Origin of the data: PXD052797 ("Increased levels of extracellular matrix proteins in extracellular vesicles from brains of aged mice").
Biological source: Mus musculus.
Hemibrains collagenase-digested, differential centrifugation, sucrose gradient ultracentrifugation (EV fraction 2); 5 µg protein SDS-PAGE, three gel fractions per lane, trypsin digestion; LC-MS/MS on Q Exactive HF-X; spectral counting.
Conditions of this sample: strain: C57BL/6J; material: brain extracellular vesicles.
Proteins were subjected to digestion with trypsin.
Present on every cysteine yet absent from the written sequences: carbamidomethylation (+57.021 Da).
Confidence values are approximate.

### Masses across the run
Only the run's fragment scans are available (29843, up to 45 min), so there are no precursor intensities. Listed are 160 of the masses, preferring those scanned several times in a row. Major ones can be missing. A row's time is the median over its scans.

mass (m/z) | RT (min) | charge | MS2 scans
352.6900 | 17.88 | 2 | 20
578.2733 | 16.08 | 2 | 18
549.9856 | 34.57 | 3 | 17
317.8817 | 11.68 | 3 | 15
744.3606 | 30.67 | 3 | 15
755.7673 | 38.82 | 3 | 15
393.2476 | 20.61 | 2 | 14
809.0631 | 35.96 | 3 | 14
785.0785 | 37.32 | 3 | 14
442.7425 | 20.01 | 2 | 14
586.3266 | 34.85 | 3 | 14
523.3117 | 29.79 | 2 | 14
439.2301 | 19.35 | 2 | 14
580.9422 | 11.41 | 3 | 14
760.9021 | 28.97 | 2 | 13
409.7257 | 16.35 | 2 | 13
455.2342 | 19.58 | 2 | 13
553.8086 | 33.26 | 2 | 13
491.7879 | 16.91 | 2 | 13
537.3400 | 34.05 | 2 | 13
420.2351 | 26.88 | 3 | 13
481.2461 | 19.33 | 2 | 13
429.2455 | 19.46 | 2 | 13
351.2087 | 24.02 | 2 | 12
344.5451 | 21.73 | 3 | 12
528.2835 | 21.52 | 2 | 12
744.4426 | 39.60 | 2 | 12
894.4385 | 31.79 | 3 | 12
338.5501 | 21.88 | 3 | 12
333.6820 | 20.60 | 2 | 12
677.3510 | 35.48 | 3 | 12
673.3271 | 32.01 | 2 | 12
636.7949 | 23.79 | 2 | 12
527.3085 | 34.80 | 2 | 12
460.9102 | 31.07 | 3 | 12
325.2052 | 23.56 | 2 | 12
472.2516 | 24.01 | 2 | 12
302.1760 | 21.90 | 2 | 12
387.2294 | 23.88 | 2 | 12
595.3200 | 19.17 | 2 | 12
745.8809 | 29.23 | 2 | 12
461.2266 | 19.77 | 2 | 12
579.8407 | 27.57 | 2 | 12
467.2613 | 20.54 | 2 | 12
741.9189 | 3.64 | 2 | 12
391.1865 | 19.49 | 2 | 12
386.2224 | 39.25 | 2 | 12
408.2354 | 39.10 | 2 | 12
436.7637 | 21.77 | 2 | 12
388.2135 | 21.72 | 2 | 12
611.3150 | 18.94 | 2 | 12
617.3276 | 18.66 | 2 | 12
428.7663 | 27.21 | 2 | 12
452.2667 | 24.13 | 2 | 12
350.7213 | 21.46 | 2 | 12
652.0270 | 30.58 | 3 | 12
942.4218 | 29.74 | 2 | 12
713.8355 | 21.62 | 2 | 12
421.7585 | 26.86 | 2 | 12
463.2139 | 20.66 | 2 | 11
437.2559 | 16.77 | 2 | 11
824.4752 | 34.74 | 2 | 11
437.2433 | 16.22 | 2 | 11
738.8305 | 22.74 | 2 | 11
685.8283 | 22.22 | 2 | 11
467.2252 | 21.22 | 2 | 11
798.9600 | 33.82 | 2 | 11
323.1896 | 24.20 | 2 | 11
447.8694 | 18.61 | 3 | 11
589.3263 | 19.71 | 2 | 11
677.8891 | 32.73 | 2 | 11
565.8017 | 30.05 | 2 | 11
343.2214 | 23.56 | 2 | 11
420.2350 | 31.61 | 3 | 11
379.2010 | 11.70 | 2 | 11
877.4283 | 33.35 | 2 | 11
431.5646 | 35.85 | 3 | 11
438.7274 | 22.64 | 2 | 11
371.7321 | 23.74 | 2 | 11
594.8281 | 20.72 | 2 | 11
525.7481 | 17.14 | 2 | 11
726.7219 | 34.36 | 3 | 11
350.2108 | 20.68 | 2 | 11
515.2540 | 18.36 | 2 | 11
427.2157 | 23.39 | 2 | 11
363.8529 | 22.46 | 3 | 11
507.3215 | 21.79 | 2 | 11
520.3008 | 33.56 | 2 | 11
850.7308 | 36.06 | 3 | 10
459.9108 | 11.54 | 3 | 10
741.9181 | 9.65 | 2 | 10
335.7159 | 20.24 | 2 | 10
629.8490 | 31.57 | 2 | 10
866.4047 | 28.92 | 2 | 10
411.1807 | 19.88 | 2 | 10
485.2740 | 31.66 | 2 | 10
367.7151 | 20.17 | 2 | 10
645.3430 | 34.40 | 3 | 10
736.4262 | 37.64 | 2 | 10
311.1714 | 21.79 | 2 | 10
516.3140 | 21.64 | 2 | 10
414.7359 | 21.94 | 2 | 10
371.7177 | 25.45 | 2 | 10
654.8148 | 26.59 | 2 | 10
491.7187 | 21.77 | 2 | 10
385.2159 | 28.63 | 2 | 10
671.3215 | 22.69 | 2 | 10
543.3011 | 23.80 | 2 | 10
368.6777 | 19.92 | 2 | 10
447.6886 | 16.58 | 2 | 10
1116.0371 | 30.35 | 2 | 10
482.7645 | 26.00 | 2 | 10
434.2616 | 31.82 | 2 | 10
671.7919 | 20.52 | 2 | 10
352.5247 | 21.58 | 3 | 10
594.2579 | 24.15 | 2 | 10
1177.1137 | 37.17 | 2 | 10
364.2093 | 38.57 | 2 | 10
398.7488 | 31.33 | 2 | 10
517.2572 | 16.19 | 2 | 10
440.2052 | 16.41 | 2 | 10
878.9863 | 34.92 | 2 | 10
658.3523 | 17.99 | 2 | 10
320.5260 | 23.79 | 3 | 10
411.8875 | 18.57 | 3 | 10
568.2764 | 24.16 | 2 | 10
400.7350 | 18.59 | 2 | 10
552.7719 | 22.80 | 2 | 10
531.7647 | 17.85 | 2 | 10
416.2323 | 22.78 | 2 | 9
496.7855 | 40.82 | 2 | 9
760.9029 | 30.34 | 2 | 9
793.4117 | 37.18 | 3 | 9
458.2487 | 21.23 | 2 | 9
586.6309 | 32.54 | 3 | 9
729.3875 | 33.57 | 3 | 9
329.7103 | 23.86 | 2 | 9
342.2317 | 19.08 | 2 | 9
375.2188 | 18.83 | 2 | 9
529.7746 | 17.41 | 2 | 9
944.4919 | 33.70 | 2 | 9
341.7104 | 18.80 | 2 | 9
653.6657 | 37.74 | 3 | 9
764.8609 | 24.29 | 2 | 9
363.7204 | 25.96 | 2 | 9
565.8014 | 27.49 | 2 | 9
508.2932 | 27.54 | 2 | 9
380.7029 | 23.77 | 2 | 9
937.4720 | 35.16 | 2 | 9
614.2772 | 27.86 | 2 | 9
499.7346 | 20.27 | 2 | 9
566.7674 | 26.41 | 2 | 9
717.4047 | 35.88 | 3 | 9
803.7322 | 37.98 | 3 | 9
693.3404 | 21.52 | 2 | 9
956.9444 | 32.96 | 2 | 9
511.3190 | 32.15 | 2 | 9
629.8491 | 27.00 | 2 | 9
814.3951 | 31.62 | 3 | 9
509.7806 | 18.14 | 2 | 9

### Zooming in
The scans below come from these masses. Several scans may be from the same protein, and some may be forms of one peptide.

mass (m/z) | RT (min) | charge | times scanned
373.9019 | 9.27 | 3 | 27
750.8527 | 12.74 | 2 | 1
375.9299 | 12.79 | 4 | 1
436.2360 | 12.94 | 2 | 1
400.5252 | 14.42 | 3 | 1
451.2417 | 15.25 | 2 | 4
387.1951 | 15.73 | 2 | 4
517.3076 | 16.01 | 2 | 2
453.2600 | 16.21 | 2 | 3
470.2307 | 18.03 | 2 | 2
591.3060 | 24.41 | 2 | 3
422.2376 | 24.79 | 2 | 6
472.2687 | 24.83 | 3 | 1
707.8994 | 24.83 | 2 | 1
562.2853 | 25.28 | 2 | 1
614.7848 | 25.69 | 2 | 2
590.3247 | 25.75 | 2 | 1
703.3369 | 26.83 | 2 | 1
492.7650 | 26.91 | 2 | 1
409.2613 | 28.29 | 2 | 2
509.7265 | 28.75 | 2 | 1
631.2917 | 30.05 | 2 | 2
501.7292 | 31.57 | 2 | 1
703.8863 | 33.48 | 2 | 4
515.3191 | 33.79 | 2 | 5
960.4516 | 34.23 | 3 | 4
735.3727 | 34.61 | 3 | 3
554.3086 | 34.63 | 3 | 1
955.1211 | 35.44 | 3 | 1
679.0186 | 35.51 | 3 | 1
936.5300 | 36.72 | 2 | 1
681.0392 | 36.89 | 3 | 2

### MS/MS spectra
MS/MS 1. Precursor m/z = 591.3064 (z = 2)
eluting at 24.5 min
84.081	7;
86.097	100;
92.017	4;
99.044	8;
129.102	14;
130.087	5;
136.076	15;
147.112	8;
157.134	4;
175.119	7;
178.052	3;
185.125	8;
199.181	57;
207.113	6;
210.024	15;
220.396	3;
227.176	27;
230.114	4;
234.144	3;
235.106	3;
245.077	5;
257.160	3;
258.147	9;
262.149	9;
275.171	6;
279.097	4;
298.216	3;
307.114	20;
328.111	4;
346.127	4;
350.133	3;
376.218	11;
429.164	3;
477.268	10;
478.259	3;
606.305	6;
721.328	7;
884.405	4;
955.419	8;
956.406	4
Peaks accounted for: 147.11 = y1, 275.17 = y2, 376.22 = y3, 477.27 = y4, 606.31 = y5, 721.33 = y6, 884.41 = y7, 955.42 = y8, 227.18 = b2, 298.22 = b3, 129.10 = y1-H2O, 130.09 = y1-NH3, 257.16 = y2-H2O, 258.15 = y2-NH3, 199.18 = a2, 207.11 = int(AY-CO), 230.11 = int(TQ), 235.11 = int(AY), 245.08 = int(DE), 279.10 = int(YD), 328.11 = int(DET-H2O), 346.13 = int(DET), 350.13 = int(AYD), 84.08 = imm. K-NH3, 86.10 = imm. L/I, 136.08 = imm. Y
Best hit: ILAYDETTQK (firm, 99%)

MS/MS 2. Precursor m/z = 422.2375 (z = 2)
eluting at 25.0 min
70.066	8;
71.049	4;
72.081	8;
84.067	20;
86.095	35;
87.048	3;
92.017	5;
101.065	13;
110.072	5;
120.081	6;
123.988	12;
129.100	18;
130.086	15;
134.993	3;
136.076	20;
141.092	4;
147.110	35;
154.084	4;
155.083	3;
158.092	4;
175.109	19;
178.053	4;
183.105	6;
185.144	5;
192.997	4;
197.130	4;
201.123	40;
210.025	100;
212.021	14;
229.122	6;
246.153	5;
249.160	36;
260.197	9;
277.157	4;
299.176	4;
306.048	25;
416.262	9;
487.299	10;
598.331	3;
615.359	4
Peaks accounted for: 246.15 = y2, 416.26 = y4, 487.30 = y5, 615.36 = y6, 229.12 = b2, 598.33 = b6, 158.09 = y1-NH3, 201.12 = a2, 86.10 = imm. L/I
Best hit: DLQAGLAR (firm, 99%)

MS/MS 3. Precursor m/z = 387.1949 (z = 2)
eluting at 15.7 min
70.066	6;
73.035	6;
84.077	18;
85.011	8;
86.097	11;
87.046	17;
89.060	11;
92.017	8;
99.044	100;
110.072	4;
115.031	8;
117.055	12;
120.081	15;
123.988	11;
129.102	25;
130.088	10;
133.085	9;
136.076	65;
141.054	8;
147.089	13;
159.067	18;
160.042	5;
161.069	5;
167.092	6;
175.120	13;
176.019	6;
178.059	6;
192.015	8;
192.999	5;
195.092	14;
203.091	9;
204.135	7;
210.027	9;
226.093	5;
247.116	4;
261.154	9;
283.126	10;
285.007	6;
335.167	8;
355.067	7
Peaks accounted for: nothing assigned
Best hit: unassigned

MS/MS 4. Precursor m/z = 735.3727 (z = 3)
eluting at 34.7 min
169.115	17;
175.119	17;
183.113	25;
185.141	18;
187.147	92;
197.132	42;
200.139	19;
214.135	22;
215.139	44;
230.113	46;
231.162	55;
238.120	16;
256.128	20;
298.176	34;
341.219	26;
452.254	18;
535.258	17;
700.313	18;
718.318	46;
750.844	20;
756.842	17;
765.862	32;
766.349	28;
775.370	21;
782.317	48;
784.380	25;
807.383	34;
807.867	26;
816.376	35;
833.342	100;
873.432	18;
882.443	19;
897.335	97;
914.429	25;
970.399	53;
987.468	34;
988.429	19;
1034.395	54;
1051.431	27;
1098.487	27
Peaks accounted for: 782.32 = b6, 897.34 = b7, 1034.40 = b8, 765.86 = b13^2, 816.38 = b14^2, 987.47 = b17^2, 341.22 = y3-H2O, 718.32 = b6-CH4SO, 833.34 = b7-CH4SO, 970.40 = b8-CH4SO, 1098.49 = b9-CH4SO, 700.31 = b12-H2O^2, 756.84 = b13-H2O^2, 807.38 = b14-H2O^2, 807.87 = b14-NH3^2, 914.43 = b16-H2O^2, 238.12 = int(GPT-H2O), 256.13 = int(GPT)
Best hit: TM[Oxidation]DRFDDHKGPTITLTQIV (good, 90%)

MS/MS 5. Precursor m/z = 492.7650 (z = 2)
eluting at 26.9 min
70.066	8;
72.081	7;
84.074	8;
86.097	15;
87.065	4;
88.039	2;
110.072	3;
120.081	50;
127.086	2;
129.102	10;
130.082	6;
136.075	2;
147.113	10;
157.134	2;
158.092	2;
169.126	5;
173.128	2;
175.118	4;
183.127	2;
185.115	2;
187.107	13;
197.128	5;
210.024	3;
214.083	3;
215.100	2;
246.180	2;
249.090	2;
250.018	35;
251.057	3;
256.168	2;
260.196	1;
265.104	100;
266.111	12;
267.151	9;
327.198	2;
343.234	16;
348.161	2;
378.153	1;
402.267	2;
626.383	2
Peaks accounted for: 147.11 = y1, 246.18 = y2, 343.23 = y3, 129.10 = y1-H2O, 626.38 = y6-CH4SO, 267.15 = a2, 348.16 = int(M[Oxidation]TV), 70.07 = imm. P, 72.08 = imm. V, 120.08 = imm. F
Best hit: FFM[Oxidation]TVPVK (good, 90%)

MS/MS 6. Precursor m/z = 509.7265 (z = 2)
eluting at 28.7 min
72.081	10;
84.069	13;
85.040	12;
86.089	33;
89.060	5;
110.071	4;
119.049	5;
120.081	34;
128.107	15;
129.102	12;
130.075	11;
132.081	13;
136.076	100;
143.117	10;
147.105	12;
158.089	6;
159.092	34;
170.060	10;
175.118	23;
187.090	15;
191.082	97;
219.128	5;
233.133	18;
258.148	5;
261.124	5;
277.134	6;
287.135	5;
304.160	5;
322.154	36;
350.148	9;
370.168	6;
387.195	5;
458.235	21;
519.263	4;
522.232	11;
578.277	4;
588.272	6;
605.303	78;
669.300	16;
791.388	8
Peaks accounted for: 175.12 = y1, 304.16 = y2, 522.23 = y4, 669.30 = y5, 350.15 = b2, 158.09 = y1-NH3, 287.14 = y2-NH3, 387.20 = y3-CH4SO, 458.24 = y4-CH4SO, 605.30 = y5-CH4SO, 322.15 = a2, 120.08 = imm. F, 136.08 = imm. Y, 159.09 = imm. W
Best hit: YWFAM[Oxidation]ER (firm, 99%)

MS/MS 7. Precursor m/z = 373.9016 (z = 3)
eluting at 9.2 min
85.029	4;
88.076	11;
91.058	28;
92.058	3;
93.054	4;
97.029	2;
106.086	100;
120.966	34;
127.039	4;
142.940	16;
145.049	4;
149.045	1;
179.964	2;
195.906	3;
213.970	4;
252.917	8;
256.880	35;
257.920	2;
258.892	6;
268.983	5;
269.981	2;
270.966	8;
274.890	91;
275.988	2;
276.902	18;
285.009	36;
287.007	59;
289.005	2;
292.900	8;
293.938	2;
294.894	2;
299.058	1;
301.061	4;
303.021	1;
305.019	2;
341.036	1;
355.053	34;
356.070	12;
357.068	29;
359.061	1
Peaks accounted for: nothing assigned
Best hit: no confident match

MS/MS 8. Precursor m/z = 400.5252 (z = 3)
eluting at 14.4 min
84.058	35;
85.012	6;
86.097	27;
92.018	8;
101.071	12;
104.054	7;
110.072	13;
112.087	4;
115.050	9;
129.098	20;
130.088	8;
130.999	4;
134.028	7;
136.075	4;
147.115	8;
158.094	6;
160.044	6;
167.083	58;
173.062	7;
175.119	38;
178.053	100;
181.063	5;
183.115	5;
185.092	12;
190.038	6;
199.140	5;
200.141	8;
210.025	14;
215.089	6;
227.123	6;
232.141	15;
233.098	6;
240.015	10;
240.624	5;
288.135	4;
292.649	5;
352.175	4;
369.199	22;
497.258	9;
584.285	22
Peaks accounted for: 175.12 = y1, 232.14 = y2, 369.20 = y3, 497.26 = y4, 584.29 = y5, 292.65 = y5^2, 158.09 = y1-NH3, 352.18 = y3-NH3, 233.10 = a2, 86.10 = imm. L/I, 101.07 = imm. Q, 104.05 = imm. M, 110.07 = imm. H, 112.09 = imm. R-NH3
Best hit: EMQNLSQHGR (firm, 99%)

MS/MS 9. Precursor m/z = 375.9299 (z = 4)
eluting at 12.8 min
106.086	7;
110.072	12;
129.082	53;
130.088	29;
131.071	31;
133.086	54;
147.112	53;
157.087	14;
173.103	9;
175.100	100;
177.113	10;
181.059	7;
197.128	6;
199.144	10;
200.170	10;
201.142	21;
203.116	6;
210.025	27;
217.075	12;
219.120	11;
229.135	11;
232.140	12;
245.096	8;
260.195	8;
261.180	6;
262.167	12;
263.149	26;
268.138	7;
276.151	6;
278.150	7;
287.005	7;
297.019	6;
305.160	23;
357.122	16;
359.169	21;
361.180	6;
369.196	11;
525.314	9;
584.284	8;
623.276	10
Relative to scan 8, the neutral mass is about 301.14 Da heavier. The peaks in common include scan 8's y2, y3 and y5.
Peaks accounted for: 232.14 = y2, 369.20 = y3, 584.28 = y5, 268.14 = b2-H2O, 110.07 = imm. H
Best hit: EREM[Oxidation]QNLSQHGR (good, 90%)

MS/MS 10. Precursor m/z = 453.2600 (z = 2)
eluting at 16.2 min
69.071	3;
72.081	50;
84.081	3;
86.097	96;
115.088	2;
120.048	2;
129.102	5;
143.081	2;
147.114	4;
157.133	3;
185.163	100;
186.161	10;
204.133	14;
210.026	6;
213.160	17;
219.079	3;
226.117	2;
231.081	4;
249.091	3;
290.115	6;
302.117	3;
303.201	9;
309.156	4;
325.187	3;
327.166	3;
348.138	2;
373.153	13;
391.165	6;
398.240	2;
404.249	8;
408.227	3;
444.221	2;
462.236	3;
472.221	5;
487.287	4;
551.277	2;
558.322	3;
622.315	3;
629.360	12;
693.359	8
Peaks accounted for: 147.11 = y1, 204.13 = y2, 303.20 = y3, 404.25 = y4, 551.28 = y5, 622.32 = y6, 693.36 = y7, 213.16 = b2, 129.10 = y1-H2O, 487.29 = y5-CH4SO, 558.32 = y6-CH4SO, 629.36 = y7-CH4SO, 185.16 = a2, 143.08 = int(AA), 219.08 = int(AM[Oxidation]), 231.08 = int(M[Oxidation]T-H2O), 249.09 = int(M[Oxidation]T), 290.12 = int(AAM[Oxidation]), 391.17 = int(AAM[Oxidation]T), 72.08 = imm. V, 84.08 = imm. K-NH3, 86.10 = imm. L/I
Best hit: VIAAM[Oxidation]TVGK (fair, 75%) or VIASMTVGK (speculative, 20%)

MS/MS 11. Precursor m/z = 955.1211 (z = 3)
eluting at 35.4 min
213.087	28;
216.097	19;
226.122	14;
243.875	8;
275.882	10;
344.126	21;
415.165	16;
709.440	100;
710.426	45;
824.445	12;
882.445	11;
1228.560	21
Peaks accounted for: 709.44 = y6, 1228.56 = y10, 216.10 = b2, 213.09 = int(PD), 344.13 = int(PDM), 415.17 = int(PDMA)
Best hit: SQPDMAIM[Oxidation]AVNSFVKDCEDPNPLIR (speculative, 30%) or SQPDM[Oxidation]AIMAVNSFVKDCEDPNPLIR (speculative, 30%)

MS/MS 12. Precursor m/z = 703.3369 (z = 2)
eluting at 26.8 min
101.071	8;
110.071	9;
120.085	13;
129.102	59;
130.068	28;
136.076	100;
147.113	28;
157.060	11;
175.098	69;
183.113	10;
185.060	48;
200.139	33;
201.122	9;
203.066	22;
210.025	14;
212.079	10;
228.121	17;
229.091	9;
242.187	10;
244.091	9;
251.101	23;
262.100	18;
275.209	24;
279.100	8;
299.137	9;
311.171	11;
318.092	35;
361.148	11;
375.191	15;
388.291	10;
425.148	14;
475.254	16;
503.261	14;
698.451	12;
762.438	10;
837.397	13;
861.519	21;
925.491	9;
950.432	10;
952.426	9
Peaks accounted for: 147.11 = y1, 275.21 = y2, 388.29 = y3, 203.07 = b2, 318.09 = b3, 129.10 = y1-H2O, 698.45 = y6-CH4SO, 861.52 = y7-CH4SO, 425.15 = int(YNM[Oxidation]), 136.08 = imm. Y
Best hit: DSDYYNM[Oxidation]LLKK (firm, 99%)

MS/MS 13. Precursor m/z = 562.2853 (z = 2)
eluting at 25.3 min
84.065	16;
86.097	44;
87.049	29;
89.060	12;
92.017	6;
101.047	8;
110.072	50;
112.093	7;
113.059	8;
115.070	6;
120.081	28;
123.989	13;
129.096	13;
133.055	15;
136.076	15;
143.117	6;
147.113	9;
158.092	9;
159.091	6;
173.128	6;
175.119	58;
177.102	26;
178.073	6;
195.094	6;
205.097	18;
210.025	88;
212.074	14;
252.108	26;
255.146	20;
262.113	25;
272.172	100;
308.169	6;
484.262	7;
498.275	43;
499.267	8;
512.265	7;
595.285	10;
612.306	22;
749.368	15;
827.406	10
Peaks accounted for: 175.12 = y1, 272.17 = y2, 498.28 = y4, 612.31 = y5, 749.37 = y6, 205.10 = b2, 512.27 = b5, 158.09 = y1-NH3, 255.15 = y2-NH3, 595.29 = y5-NH3, 177.10 = a2, 252.11 = int(HN), 308.17 = int(GLH), 86.10 = imm. L/I, 110.07 = imm. H, 120.08 = imm. F
Best hit: GFGLHNPEPR (firm, 99%)

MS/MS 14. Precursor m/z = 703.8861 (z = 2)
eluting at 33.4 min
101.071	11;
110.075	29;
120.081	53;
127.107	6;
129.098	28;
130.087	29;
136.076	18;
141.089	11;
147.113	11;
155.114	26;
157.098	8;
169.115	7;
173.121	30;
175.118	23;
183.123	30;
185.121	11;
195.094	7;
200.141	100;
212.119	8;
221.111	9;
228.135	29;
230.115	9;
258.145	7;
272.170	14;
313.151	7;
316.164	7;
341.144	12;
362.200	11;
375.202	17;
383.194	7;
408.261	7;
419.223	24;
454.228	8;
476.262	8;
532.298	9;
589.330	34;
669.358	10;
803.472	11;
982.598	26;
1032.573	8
Peaks accounted for: 147.11 = y1, 362.20 = y3, 419.22 = y4, 589.33 = y6, 803.47 = y8, 1032.57 = y10, 228.14 = b2, 375.20 = b3, 130.09 = y1-NH3, 258.15 = y2-NH3, 200.14 = a2, 230.12 = int(TQ), 101.07 = imm. Q, 120.08 = imm. F
Best hit: NLFTQTLGLGSQK (firm, 99%)

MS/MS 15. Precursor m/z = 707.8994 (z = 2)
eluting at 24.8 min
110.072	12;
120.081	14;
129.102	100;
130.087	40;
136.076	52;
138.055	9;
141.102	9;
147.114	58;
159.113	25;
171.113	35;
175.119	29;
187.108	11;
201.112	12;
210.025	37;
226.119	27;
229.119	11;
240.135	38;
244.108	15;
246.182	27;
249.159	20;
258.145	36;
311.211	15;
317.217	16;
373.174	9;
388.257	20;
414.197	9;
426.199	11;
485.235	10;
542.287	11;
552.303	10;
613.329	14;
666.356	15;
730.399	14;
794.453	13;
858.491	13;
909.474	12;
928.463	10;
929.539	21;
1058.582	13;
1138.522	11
Peaks accounted for: 147.11 = y1, 246.18 = y2, 317.22 = y3, 388.26 = y4, 730.40 = y7, 858.49 = y8, 929.54 = y9, 1058.58 = y10, 171.11 = b2, 258.15 = b3, 928.46 = b9, 129.10 = y1-H2O, 130.09 = y1-NH3, 240.14 = b3-H2O, 373.17 = int(GSVE), 414.20 = int(DQVA)
Best hit: IGSVEAKDQVAAVK (firm, 99%)

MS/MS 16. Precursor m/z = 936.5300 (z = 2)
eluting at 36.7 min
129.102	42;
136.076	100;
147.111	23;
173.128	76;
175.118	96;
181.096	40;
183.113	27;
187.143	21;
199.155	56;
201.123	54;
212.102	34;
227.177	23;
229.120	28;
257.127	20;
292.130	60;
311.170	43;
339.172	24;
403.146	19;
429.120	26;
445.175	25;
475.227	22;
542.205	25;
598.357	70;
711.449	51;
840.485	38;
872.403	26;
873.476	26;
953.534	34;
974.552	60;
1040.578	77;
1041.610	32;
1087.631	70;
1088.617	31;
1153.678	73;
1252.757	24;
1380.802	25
Peaks accounted for: 175.12 = y1, 598.36 = y5, 711.45 = y6, 840.49 = y7, 1153.68 = y10, 1252.76 = y11, 1380.80 = y12, 201.12 = b2, 183.11 = b2-H2O, 475.23 = b4-NH3, 173.13 = a2, 212.10 = int(PN), 311.17 = int(PNV), 136.08 = imm. Y
Best hit: TVYQQVLSLELPNVLR (firm, 99%)

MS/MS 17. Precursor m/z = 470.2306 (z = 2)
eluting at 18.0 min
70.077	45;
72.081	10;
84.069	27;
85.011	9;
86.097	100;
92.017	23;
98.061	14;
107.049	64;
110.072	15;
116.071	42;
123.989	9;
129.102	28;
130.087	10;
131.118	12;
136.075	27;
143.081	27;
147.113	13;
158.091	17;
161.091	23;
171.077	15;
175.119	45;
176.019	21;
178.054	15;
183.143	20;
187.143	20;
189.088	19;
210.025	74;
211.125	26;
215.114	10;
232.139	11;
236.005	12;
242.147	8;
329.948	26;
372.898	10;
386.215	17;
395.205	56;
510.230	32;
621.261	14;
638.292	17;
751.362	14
Peaks accounted for: 175.12 = y1, 232.14 = y2, 395.21 = y3, 510.23 = y4, 638.29 = y5, 751.36 = y6, 189.09 = b2, 158.09 = y1-NH3, 215.11 = y2-NH3, 621.26 = y5-NH3, 171.08 = b2-H2O, 161.09 = a2, 86.10 = imm. L/I, 136.08 = imm. Y
Best hit: STLQDYGR (firm, 99%)

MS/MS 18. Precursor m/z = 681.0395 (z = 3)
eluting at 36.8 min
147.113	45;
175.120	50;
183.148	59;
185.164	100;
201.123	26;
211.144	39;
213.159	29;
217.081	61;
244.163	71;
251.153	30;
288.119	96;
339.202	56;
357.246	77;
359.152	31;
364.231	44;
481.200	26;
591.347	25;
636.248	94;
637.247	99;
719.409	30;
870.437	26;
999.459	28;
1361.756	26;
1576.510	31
Peaks accounted for: 147.11 = y1, 244.16 = y2, 591.35 = y5, 719.41 = y6, 364.23 = b3, 870.44 = b7, 999.46 = b8, 339.20 = int(PLQ), 481.20 = int(HIDD)
Best hit: ILHIDDYELPLQLSFPK (good, 90%)

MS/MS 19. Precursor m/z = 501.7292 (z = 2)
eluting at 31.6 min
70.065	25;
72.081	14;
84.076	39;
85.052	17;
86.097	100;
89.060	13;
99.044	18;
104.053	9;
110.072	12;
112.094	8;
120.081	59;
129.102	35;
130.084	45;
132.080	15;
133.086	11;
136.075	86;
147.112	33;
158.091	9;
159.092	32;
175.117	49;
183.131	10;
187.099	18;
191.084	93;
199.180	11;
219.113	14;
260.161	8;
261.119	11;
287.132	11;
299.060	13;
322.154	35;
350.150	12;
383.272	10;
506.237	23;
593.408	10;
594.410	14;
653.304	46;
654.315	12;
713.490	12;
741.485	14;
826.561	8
Relative to scan 6, this peptide measures about 15.99 Da lighter. Shared peaks include that scan's b2 and y1. Shifted by that mass: that scan's y4 to 506.24, y5 to 653.30.
Peaks accounted for: 175.12 = y1, 506.24 = y4, 653.30 = y5, 350.15 = b2, 158.09 = y1-NH3, 287.13 = y2-NH3, 322.15 = a2, 104.05 = imm. M, 120.08 = imm. F, 136.08 = imm. Y, 159.09 = imm. W
Best hit: YWFAMER (good, 95%)

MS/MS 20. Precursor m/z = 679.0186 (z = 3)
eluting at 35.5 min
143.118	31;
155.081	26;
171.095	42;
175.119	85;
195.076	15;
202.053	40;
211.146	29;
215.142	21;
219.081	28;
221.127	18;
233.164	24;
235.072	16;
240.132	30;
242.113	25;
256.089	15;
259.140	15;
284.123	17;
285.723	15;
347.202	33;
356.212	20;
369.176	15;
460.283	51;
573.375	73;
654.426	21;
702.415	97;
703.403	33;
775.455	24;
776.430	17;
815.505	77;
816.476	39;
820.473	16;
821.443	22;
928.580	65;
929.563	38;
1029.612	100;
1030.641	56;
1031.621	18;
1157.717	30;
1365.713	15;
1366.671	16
Peaks accounted for: 175.12 = y1, 347.20 = y3, 460.28 = y4, 573.38 = y5, 702.42 = y6, 815.51 = y7, 928.58 = y8, 1029.61 = y9, 1157.72 = y10, 219.08 = b2, 259.14 = y2-NH3, 155.08 = b2-CH4SO, 284.12 = b3-CH4SO
Best hit: AM[Oxidation]EGAGTDEKTLIEILATR (firm, 99%)

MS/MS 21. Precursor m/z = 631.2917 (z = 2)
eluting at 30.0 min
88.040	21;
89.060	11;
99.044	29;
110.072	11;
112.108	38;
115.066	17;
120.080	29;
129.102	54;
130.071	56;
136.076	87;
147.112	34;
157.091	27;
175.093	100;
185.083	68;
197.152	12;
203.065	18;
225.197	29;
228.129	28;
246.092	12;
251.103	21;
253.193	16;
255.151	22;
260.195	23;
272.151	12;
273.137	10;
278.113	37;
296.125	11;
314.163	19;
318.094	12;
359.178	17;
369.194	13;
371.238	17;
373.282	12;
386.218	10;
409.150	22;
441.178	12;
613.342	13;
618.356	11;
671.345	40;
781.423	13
Relative to scan 12, the neutral mass is about 144.09 Da lighter. Recurring here: scan 12's b2, b3 and y1.
Peaks accounted for: 147.11 = y1, 260.20 = y2, 373.28 = y3, 618.36 = y5, 781.42 = y6, 203.07 = b2, 318.09 = b3, 129.10 = y1-H2O, 88.04 = a1, 409.15 = int(YNM), 441.18 = int(YYN), 136.08 = imm. Y
Best hit: DSDYYNMLLK (firm, 99%)

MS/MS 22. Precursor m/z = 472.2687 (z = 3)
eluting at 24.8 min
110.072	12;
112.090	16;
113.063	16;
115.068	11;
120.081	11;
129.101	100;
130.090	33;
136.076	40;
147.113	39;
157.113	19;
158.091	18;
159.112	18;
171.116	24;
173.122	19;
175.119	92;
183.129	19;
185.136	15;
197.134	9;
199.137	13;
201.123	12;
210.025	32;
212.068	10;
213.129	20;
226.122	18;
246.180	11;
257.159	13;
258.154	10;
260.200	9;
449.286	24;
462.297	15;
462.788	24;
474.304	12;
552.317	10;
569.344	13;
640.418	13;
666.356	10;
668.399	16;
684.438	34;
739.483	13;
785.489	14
Peaks accounted for: 147.11 = y1, 246.18 = y2, 159.11 = y3^2, 129.10 = y1-H2O
Best hit: IGSVEAKDQVAAVK (tentative, 60%)
Probable co-eluting peptide: RTPITVVR, charge 2, m/z 471.30; its peaks: 175.12 = y1, 258.15 = b2, 474.30 = y4, 569.34 = b5, 684.44 = y6, 785.49 = y7

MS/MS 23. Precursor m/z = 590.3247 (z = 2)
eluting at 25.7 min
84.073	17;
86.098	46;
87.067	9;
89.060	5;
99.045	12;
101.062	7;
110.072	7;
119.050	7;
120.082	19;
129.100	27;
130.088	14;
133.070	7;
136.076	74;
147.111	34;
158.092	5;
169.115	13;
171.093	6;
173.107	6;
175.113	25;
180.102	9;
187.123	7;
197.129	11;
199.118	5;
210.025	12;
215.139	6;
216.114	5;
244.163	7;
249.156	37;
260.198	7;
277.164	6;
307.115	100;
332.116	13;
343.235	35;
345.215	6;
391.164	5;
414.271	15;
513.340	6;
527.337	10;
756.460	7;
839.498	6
Peaks accounted for: 147.11 = y1, 343.24 = y3, 414.27 = y4, 513.34 = y5, 756.46 = y8, 130.09 = y1-NH3, 839.50 = y9-CH4SO, 249.16 = a2, 197.13 = int(PV), 391.16 = int(M[Oxidation]SGV), 86.10 = imm. L/I, 136.08 = imm. Y
Best hit: YLM[Oxidation]SGVVAPVK (firm, 99%)

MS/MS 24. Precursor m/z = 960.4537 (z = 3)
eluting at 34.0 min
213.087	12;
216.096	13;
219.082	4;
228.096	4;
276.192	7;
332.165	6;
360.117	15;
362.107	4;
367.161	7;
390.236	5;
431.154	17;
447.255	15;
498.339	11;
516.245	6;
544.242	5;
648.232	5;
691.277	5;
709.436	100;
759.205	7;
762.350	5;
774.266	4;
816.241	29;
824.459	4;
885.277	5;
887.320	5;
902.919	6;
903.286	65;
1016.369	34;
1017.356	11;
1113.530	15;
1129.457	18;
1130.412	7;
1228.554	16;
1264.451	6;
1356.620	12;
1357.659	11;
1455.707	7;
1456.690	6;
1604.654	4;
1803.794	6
Peaks accounted for: 498.34 = y4, 709.44 = y6, 824.46 = y7, 1113.53 = y9, 1228.55 = y10, 1455.71 = y12, 216.10 = b2, 332.17 = int(M[Oxidation]AI), 431.15 = int(PDM[Oxidation]A), 544.24 = int(PDM[Oxidation]AI), 691.28 = int(PDM[Oxidation]AIM[Oxidation])
Best hit: SQPDM[Oxidation]AIM[Oxidation]AVNSFVKDCEDPNPLIR (good, 90%)

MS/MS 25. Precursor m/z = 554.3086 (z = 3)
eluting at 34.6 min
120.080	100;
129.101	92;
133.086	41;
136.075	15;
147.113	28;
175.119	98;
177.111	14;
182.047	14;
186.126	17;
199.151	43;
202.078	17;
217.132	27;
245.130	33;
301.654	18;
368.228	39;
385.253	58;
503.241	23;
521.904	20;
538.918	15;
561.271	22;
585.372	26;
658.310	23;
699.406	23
Peaks accounted for: 175.12 = y1, 385.25 = y3, 585.37 = y5, 699.41 = y6, 368.23 = y3-NH3, 217.13 = int(PF-CO), 245.13 = int(PF), 120.08 = imm. F
Best hit: KTPFIDM[Oxidation]LNSLPLR (good, 90%)

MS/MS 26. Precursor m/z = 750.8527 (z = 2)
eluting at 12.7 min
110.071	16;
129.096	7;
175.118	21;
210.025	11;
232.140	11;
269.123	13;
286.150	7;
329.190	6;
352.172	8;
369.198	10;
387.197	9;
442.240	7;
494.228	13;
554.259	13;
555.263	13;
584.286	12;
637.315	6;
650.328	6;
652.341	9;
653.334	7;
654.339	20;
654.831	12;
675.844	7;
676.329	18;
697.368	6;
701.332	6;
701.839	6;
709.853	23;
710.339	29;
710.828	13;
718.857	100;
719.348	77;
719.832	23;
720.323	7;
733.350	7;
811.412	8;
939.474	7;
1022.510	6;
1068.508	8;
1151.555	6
Same neutral mass as scan 9, in a different charge state and at about the same time. The peaks in common include scan 9's y2, y3 and y5.
Peaks accounted for: 175.12 = y1, 232.14 = y2, 369.20 = y3, 584.29 = y5, 697.37 = y6, 811.41 = y7, 939.47 = y8, 286.15 = b2, 352.17 = y3-NH3, 1022.51 = y9-CH4SO, 1068.51 = y9-H2O, 1151.56 = y10-CH4SO, 269.12 = b2-NH3, 387.20 = a3, 110.07 = imm. H
Best hit: EREM[Oxidation]QNLSQHGR (firm, 99%)

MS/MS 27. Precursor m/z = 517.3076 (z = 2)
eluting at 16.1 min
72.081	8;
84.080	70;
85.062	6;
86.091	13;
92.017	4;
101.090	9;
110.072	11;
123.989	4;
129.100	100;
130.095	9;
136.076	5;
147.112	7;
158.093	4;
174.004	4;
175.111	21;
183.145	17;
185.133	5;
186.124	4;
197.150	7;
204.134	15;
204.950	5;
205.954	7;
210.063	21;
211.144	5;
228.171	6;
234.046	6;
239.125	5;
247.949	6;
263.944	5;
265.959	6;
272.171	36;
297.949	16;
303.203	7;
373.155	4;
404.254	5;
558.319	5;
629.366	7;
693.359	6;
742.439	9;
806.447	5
Peaks accounted for: 147.11 = y1, 204.13 = y2, 303.20 = y3, 404.25 = y4, 693.36 = y7, 806.45 = y8, 228.17 = b2, 186.12 = y2-H2O, 211.14 = b2-NH3, 72.08 = imm. V, 84.08 = imm. K-NH3
Best hit: KVIASMTVGK (tentative, 60%) or KVIAAM[Oxidation]TVGK (speculative, 30%)

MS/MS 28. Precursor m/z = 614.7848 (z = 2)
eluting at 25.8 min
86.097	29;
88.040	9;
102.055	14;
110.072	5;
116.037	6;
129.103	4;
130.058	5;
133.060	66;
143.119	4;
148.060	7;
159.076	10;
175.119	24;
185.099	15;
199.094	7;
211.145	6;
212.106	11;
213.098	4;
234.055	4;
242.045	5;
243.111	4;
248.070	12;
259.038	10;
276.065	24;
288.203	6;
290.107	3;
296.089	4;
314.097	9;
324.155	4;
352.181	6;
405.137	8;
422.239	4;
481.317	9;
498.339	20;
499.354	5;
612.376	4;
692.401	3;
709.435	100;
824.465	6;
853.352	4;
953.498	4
Relative to scan 24, the neutral mass is about 1650.78 Da lighter. Recurring here: scan 24's y4, y6 and y7.
Peaks accounted for: 175.12 = y1, 288.20 = y2, 498.34 = y4, 709.44 = y6, 824.47 = y7, 953.50 = y8, 276.07 = b2, 481.32 = y4-NH3, 88.04 = a1, 248.07 = a2, 211.15 = int(PL), 422.24 = int(PNPL), 86.10 = imm. L/I, 102.06 = imm. E
Best hit: DCEDPNPLIR (firm, 99%)

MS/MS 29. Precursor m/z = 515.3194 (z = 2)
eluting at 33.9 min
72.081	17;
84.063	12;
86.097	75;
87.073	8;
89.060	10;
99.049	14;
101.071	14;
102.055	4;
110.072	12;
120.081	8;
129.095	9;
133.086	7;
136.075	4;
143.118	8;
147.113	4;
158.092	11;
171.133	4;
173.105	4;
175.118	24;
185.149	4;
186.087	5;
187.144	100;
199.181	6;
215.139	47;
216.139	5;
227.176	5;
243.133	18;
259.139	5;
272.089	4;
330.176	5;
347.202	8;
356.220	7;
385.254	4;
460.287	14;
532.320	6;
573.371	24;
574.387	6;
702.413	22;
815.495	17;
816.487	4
Compared with scan 20, the neutral mass is about 1005.41 Da lighter. Recurring here: scan 20's y1, y3, y4, y5, y6 and y7.
Peaks accounted for: 175.12 = y1, 347.20 = y3, 460.29 = y4, 573.37 = y5, 702.41 = y6, 815.50 = y7, 215.14 = b2, 158.09 = y1-NH3, 259.14 = y2-NH3, 330.18 = y3-NH3, 187.14 = a2, 199.18 = int(LI-CO), 227.18 = int(LI), 243.13 = int(IE), 356.22 = int(LIE), 86.10 = imm. L/I, 102.06 = imm. E, 216.14 = b2+i
Best hit: TLIEILATR (firm, 99%)

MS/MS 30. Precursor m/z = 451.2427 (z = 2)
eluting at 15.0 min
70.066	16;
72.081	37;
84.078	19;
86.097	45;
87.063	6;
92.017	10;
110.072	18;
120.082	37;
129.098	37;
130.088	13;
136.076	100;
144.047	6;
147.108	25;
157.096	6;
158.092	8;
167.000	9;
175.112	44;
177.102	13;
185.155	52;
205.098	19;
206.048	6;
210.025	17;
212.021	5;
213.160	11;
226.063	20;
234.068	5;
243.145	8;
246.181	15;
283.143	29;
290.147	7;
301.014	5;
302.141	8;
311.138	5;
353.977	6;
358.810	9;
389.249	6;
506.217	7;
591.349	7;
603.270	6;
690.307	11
Peaks accounted for: 389.25 = y3, 591.35 = y5, 311.14 = b2, 130.09 = y1-NH3, 283.14 = a2, 120.08 = imm. F, 136.08 = imm. Y
Best hit: YFTTNKK (fair, 75%)

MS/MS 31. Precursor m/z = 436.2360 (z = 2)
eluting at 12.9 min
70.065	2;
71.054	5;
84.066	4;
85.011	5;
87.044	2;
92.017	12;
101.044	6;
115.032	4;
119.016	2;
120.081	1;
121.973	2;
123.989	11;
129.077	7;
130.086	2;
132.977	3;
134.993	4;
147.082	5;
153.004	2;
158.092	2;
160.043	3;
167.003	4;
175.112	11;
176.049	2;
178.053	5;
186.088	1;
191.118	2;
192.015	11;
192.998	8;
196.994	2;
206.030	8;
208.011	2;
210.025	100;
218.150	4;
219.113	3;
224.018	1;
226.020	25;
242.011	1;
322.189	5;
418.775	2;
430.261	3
Peaks accounted for: 430.26 = y4, 130.09 = y1-NH3, 70.07 = imm. P
Best hit: AGQANPSVK (tentative, 60%)

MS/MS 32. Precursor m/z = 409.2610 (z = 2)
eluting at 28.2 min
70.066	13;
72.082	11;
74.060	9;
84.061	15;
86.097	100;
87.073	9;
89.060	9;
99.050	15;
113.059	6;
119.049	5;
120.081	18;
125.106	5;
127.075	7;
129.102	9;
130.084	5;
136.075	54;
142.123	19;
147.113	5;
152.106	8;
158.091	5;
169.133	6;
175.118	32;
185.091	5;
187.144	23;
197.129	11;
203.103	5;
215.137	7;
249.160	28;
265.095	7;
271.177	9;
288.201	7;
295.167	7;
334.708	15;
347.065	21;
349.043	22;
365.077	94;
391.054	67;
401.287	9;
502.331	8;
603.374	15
Peaks accounted for: 147.11 = y1, 502.33 = y4, 603.37 = y5, 215.14 = b2, 129.10 = y1-H2O, 130.08 = y1-NH3, 197.13 = b2-H2O, 74.06 = a1, 187.14 = a2, 72.08 = imm. V, 86.10 = imm. L/I
Best hit: TITQVKK (fair, 80%) or LTKAEKK (speculative, 5%)

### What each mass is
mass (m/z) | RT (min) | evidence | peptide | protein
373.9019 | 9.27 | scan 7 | no label | -
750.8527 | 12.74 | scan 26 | EREM[Oxidation]QNLSQHGR | Scamp1
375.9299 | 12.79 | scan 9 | EREM[Oxidation]QNLSQHGR | Scamp1
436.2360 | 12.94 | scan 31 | AGQANPSVK (uncertain) | Dpp10, if the peptide is right
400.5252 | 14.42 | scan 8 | EMQNLSQHGR | Scamp1
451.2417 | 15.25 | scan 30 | YFTTNKK (uncertain) | Ap2b1, if the peptide is right
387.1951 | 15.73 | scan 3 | no label | -
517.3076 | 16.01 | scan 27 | KVIASMTVGK (uncertain) | Ap1b1, if the peptide is right
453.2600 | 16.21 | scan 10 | VIAAM[Oxidation]TVGK (uncertain) | Ap2b1, if the peptide is right
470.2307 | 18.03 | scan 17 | STLQDYGR | Gba2
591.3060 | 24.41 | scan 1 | ILAYDETTQK | Dpp10
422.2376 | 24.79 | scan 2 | DLQAGLAR | Ncdn
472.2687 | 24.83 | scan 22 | IGSVEAKDQVAAVK (uncertain) | Dpp10, if the peptide is right
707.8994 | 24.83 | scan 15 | IGSVEAKDQVAAVK | Dpp10
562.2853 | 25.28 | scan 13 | GFGLHNPEPR | Dpp10
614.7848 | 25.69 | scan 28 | DCEDPNPLIR | Ap2b1 (or a close relative)
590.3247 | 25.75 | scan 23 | YLM[Oxidation]SGVVAPVK | Gba2
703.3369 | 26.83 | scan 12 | DSDYYNM[Oxidation]LLKK | Ap2b1
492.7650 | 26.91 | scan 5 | FFM[Oxidation]TVPVK | Dpp10
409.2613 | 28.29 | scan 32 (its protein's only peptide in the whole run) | TITQVKK (uncertain) | Tpr, if the peptide is right (rests on one peptide)
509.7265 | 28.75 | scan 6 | YWFAM[Oxidation]ER | Atp6ap1
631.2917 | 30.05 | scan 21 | DSDYYNMLLK | Ap2b1
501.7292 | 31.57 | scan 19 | YWFAMER | Atp6ap1
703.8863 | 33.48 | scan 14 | NLFTQTLGLGSQK | Sirt2
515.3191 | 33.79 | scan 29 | TLIEILATR | Anxa6
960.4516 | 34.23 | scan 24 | SQPDM[Oxidation]AIM[Oxidation]AVNSFVKDCEDPNPLIR | Ap2b1
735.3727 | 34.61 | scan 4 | TM[Oxidation]DRFDDHKGPTITLTQIV | Atp6ap1
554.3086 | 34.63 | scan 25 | KTPFIDM[Oxidation]LNSLPLR | Gba2
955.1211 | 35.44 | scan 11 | SQPDMAIM[Oxidation]AVNSFVKDCEDPNPLIR (only a guess) | Ap2b1, if the peptide is right
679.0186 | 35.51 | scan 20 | AM[Oxidation]EGAGTDEKTLIEILATR | Anxa6
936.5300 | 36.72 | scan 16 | TVYQQVLSLELPNVLR | Gba2
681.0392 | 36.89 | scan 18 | ILHIDDYELPLQLSFPK | Dpp10

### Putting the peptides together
- Scans 1, 5, 13, 15 and 18: 5 peptides of Inactive dipeptidyl peptidase 10 (Dpp10, Q6NXK7). These scans cover residues 79-88, 385-392, 429-438, 538-554 and 620-633 of its 797 residues. Scans 22 and 31 may belong here too.
- Scans 4, 6 and 19: 2 peptides of V-type proton ATPase subunit S1 (Atp6ap1, Q9R1Q9). These scans cover residues 332-338 and 445-463 of its 463 residues.
- Scans 8, 9 and 26: 2 peptides of Secretory carrier-associated membrane protein 1 (Scamp1, Q8K021). These scans cover residues 105-116 of its 338 residues.
- Scans 12, 21, 24 and 28: 4 peptides of AP-2 complex subunit beta (Ap2b1, Q9DBG3). These scans cover residues 79-103 and 273-283 of its 937 residues. 1 of the peptides could also come from a close relative. Scans 10, 11 and 30 may belong here too.
- Scans 16, 17, 23 and 25: 4 peptides of Non-lysosomal glucosylceramidase (Gba2, Q69ZF3). These scans cover residues 125-138, 191-206, 506-513 and 567-577 of its 918 residues.
- Scans 20 and 29: 2 peptides of Annexin A6 (Anxa6, P14824). These scans cover residues 447-465 of its 673 residues.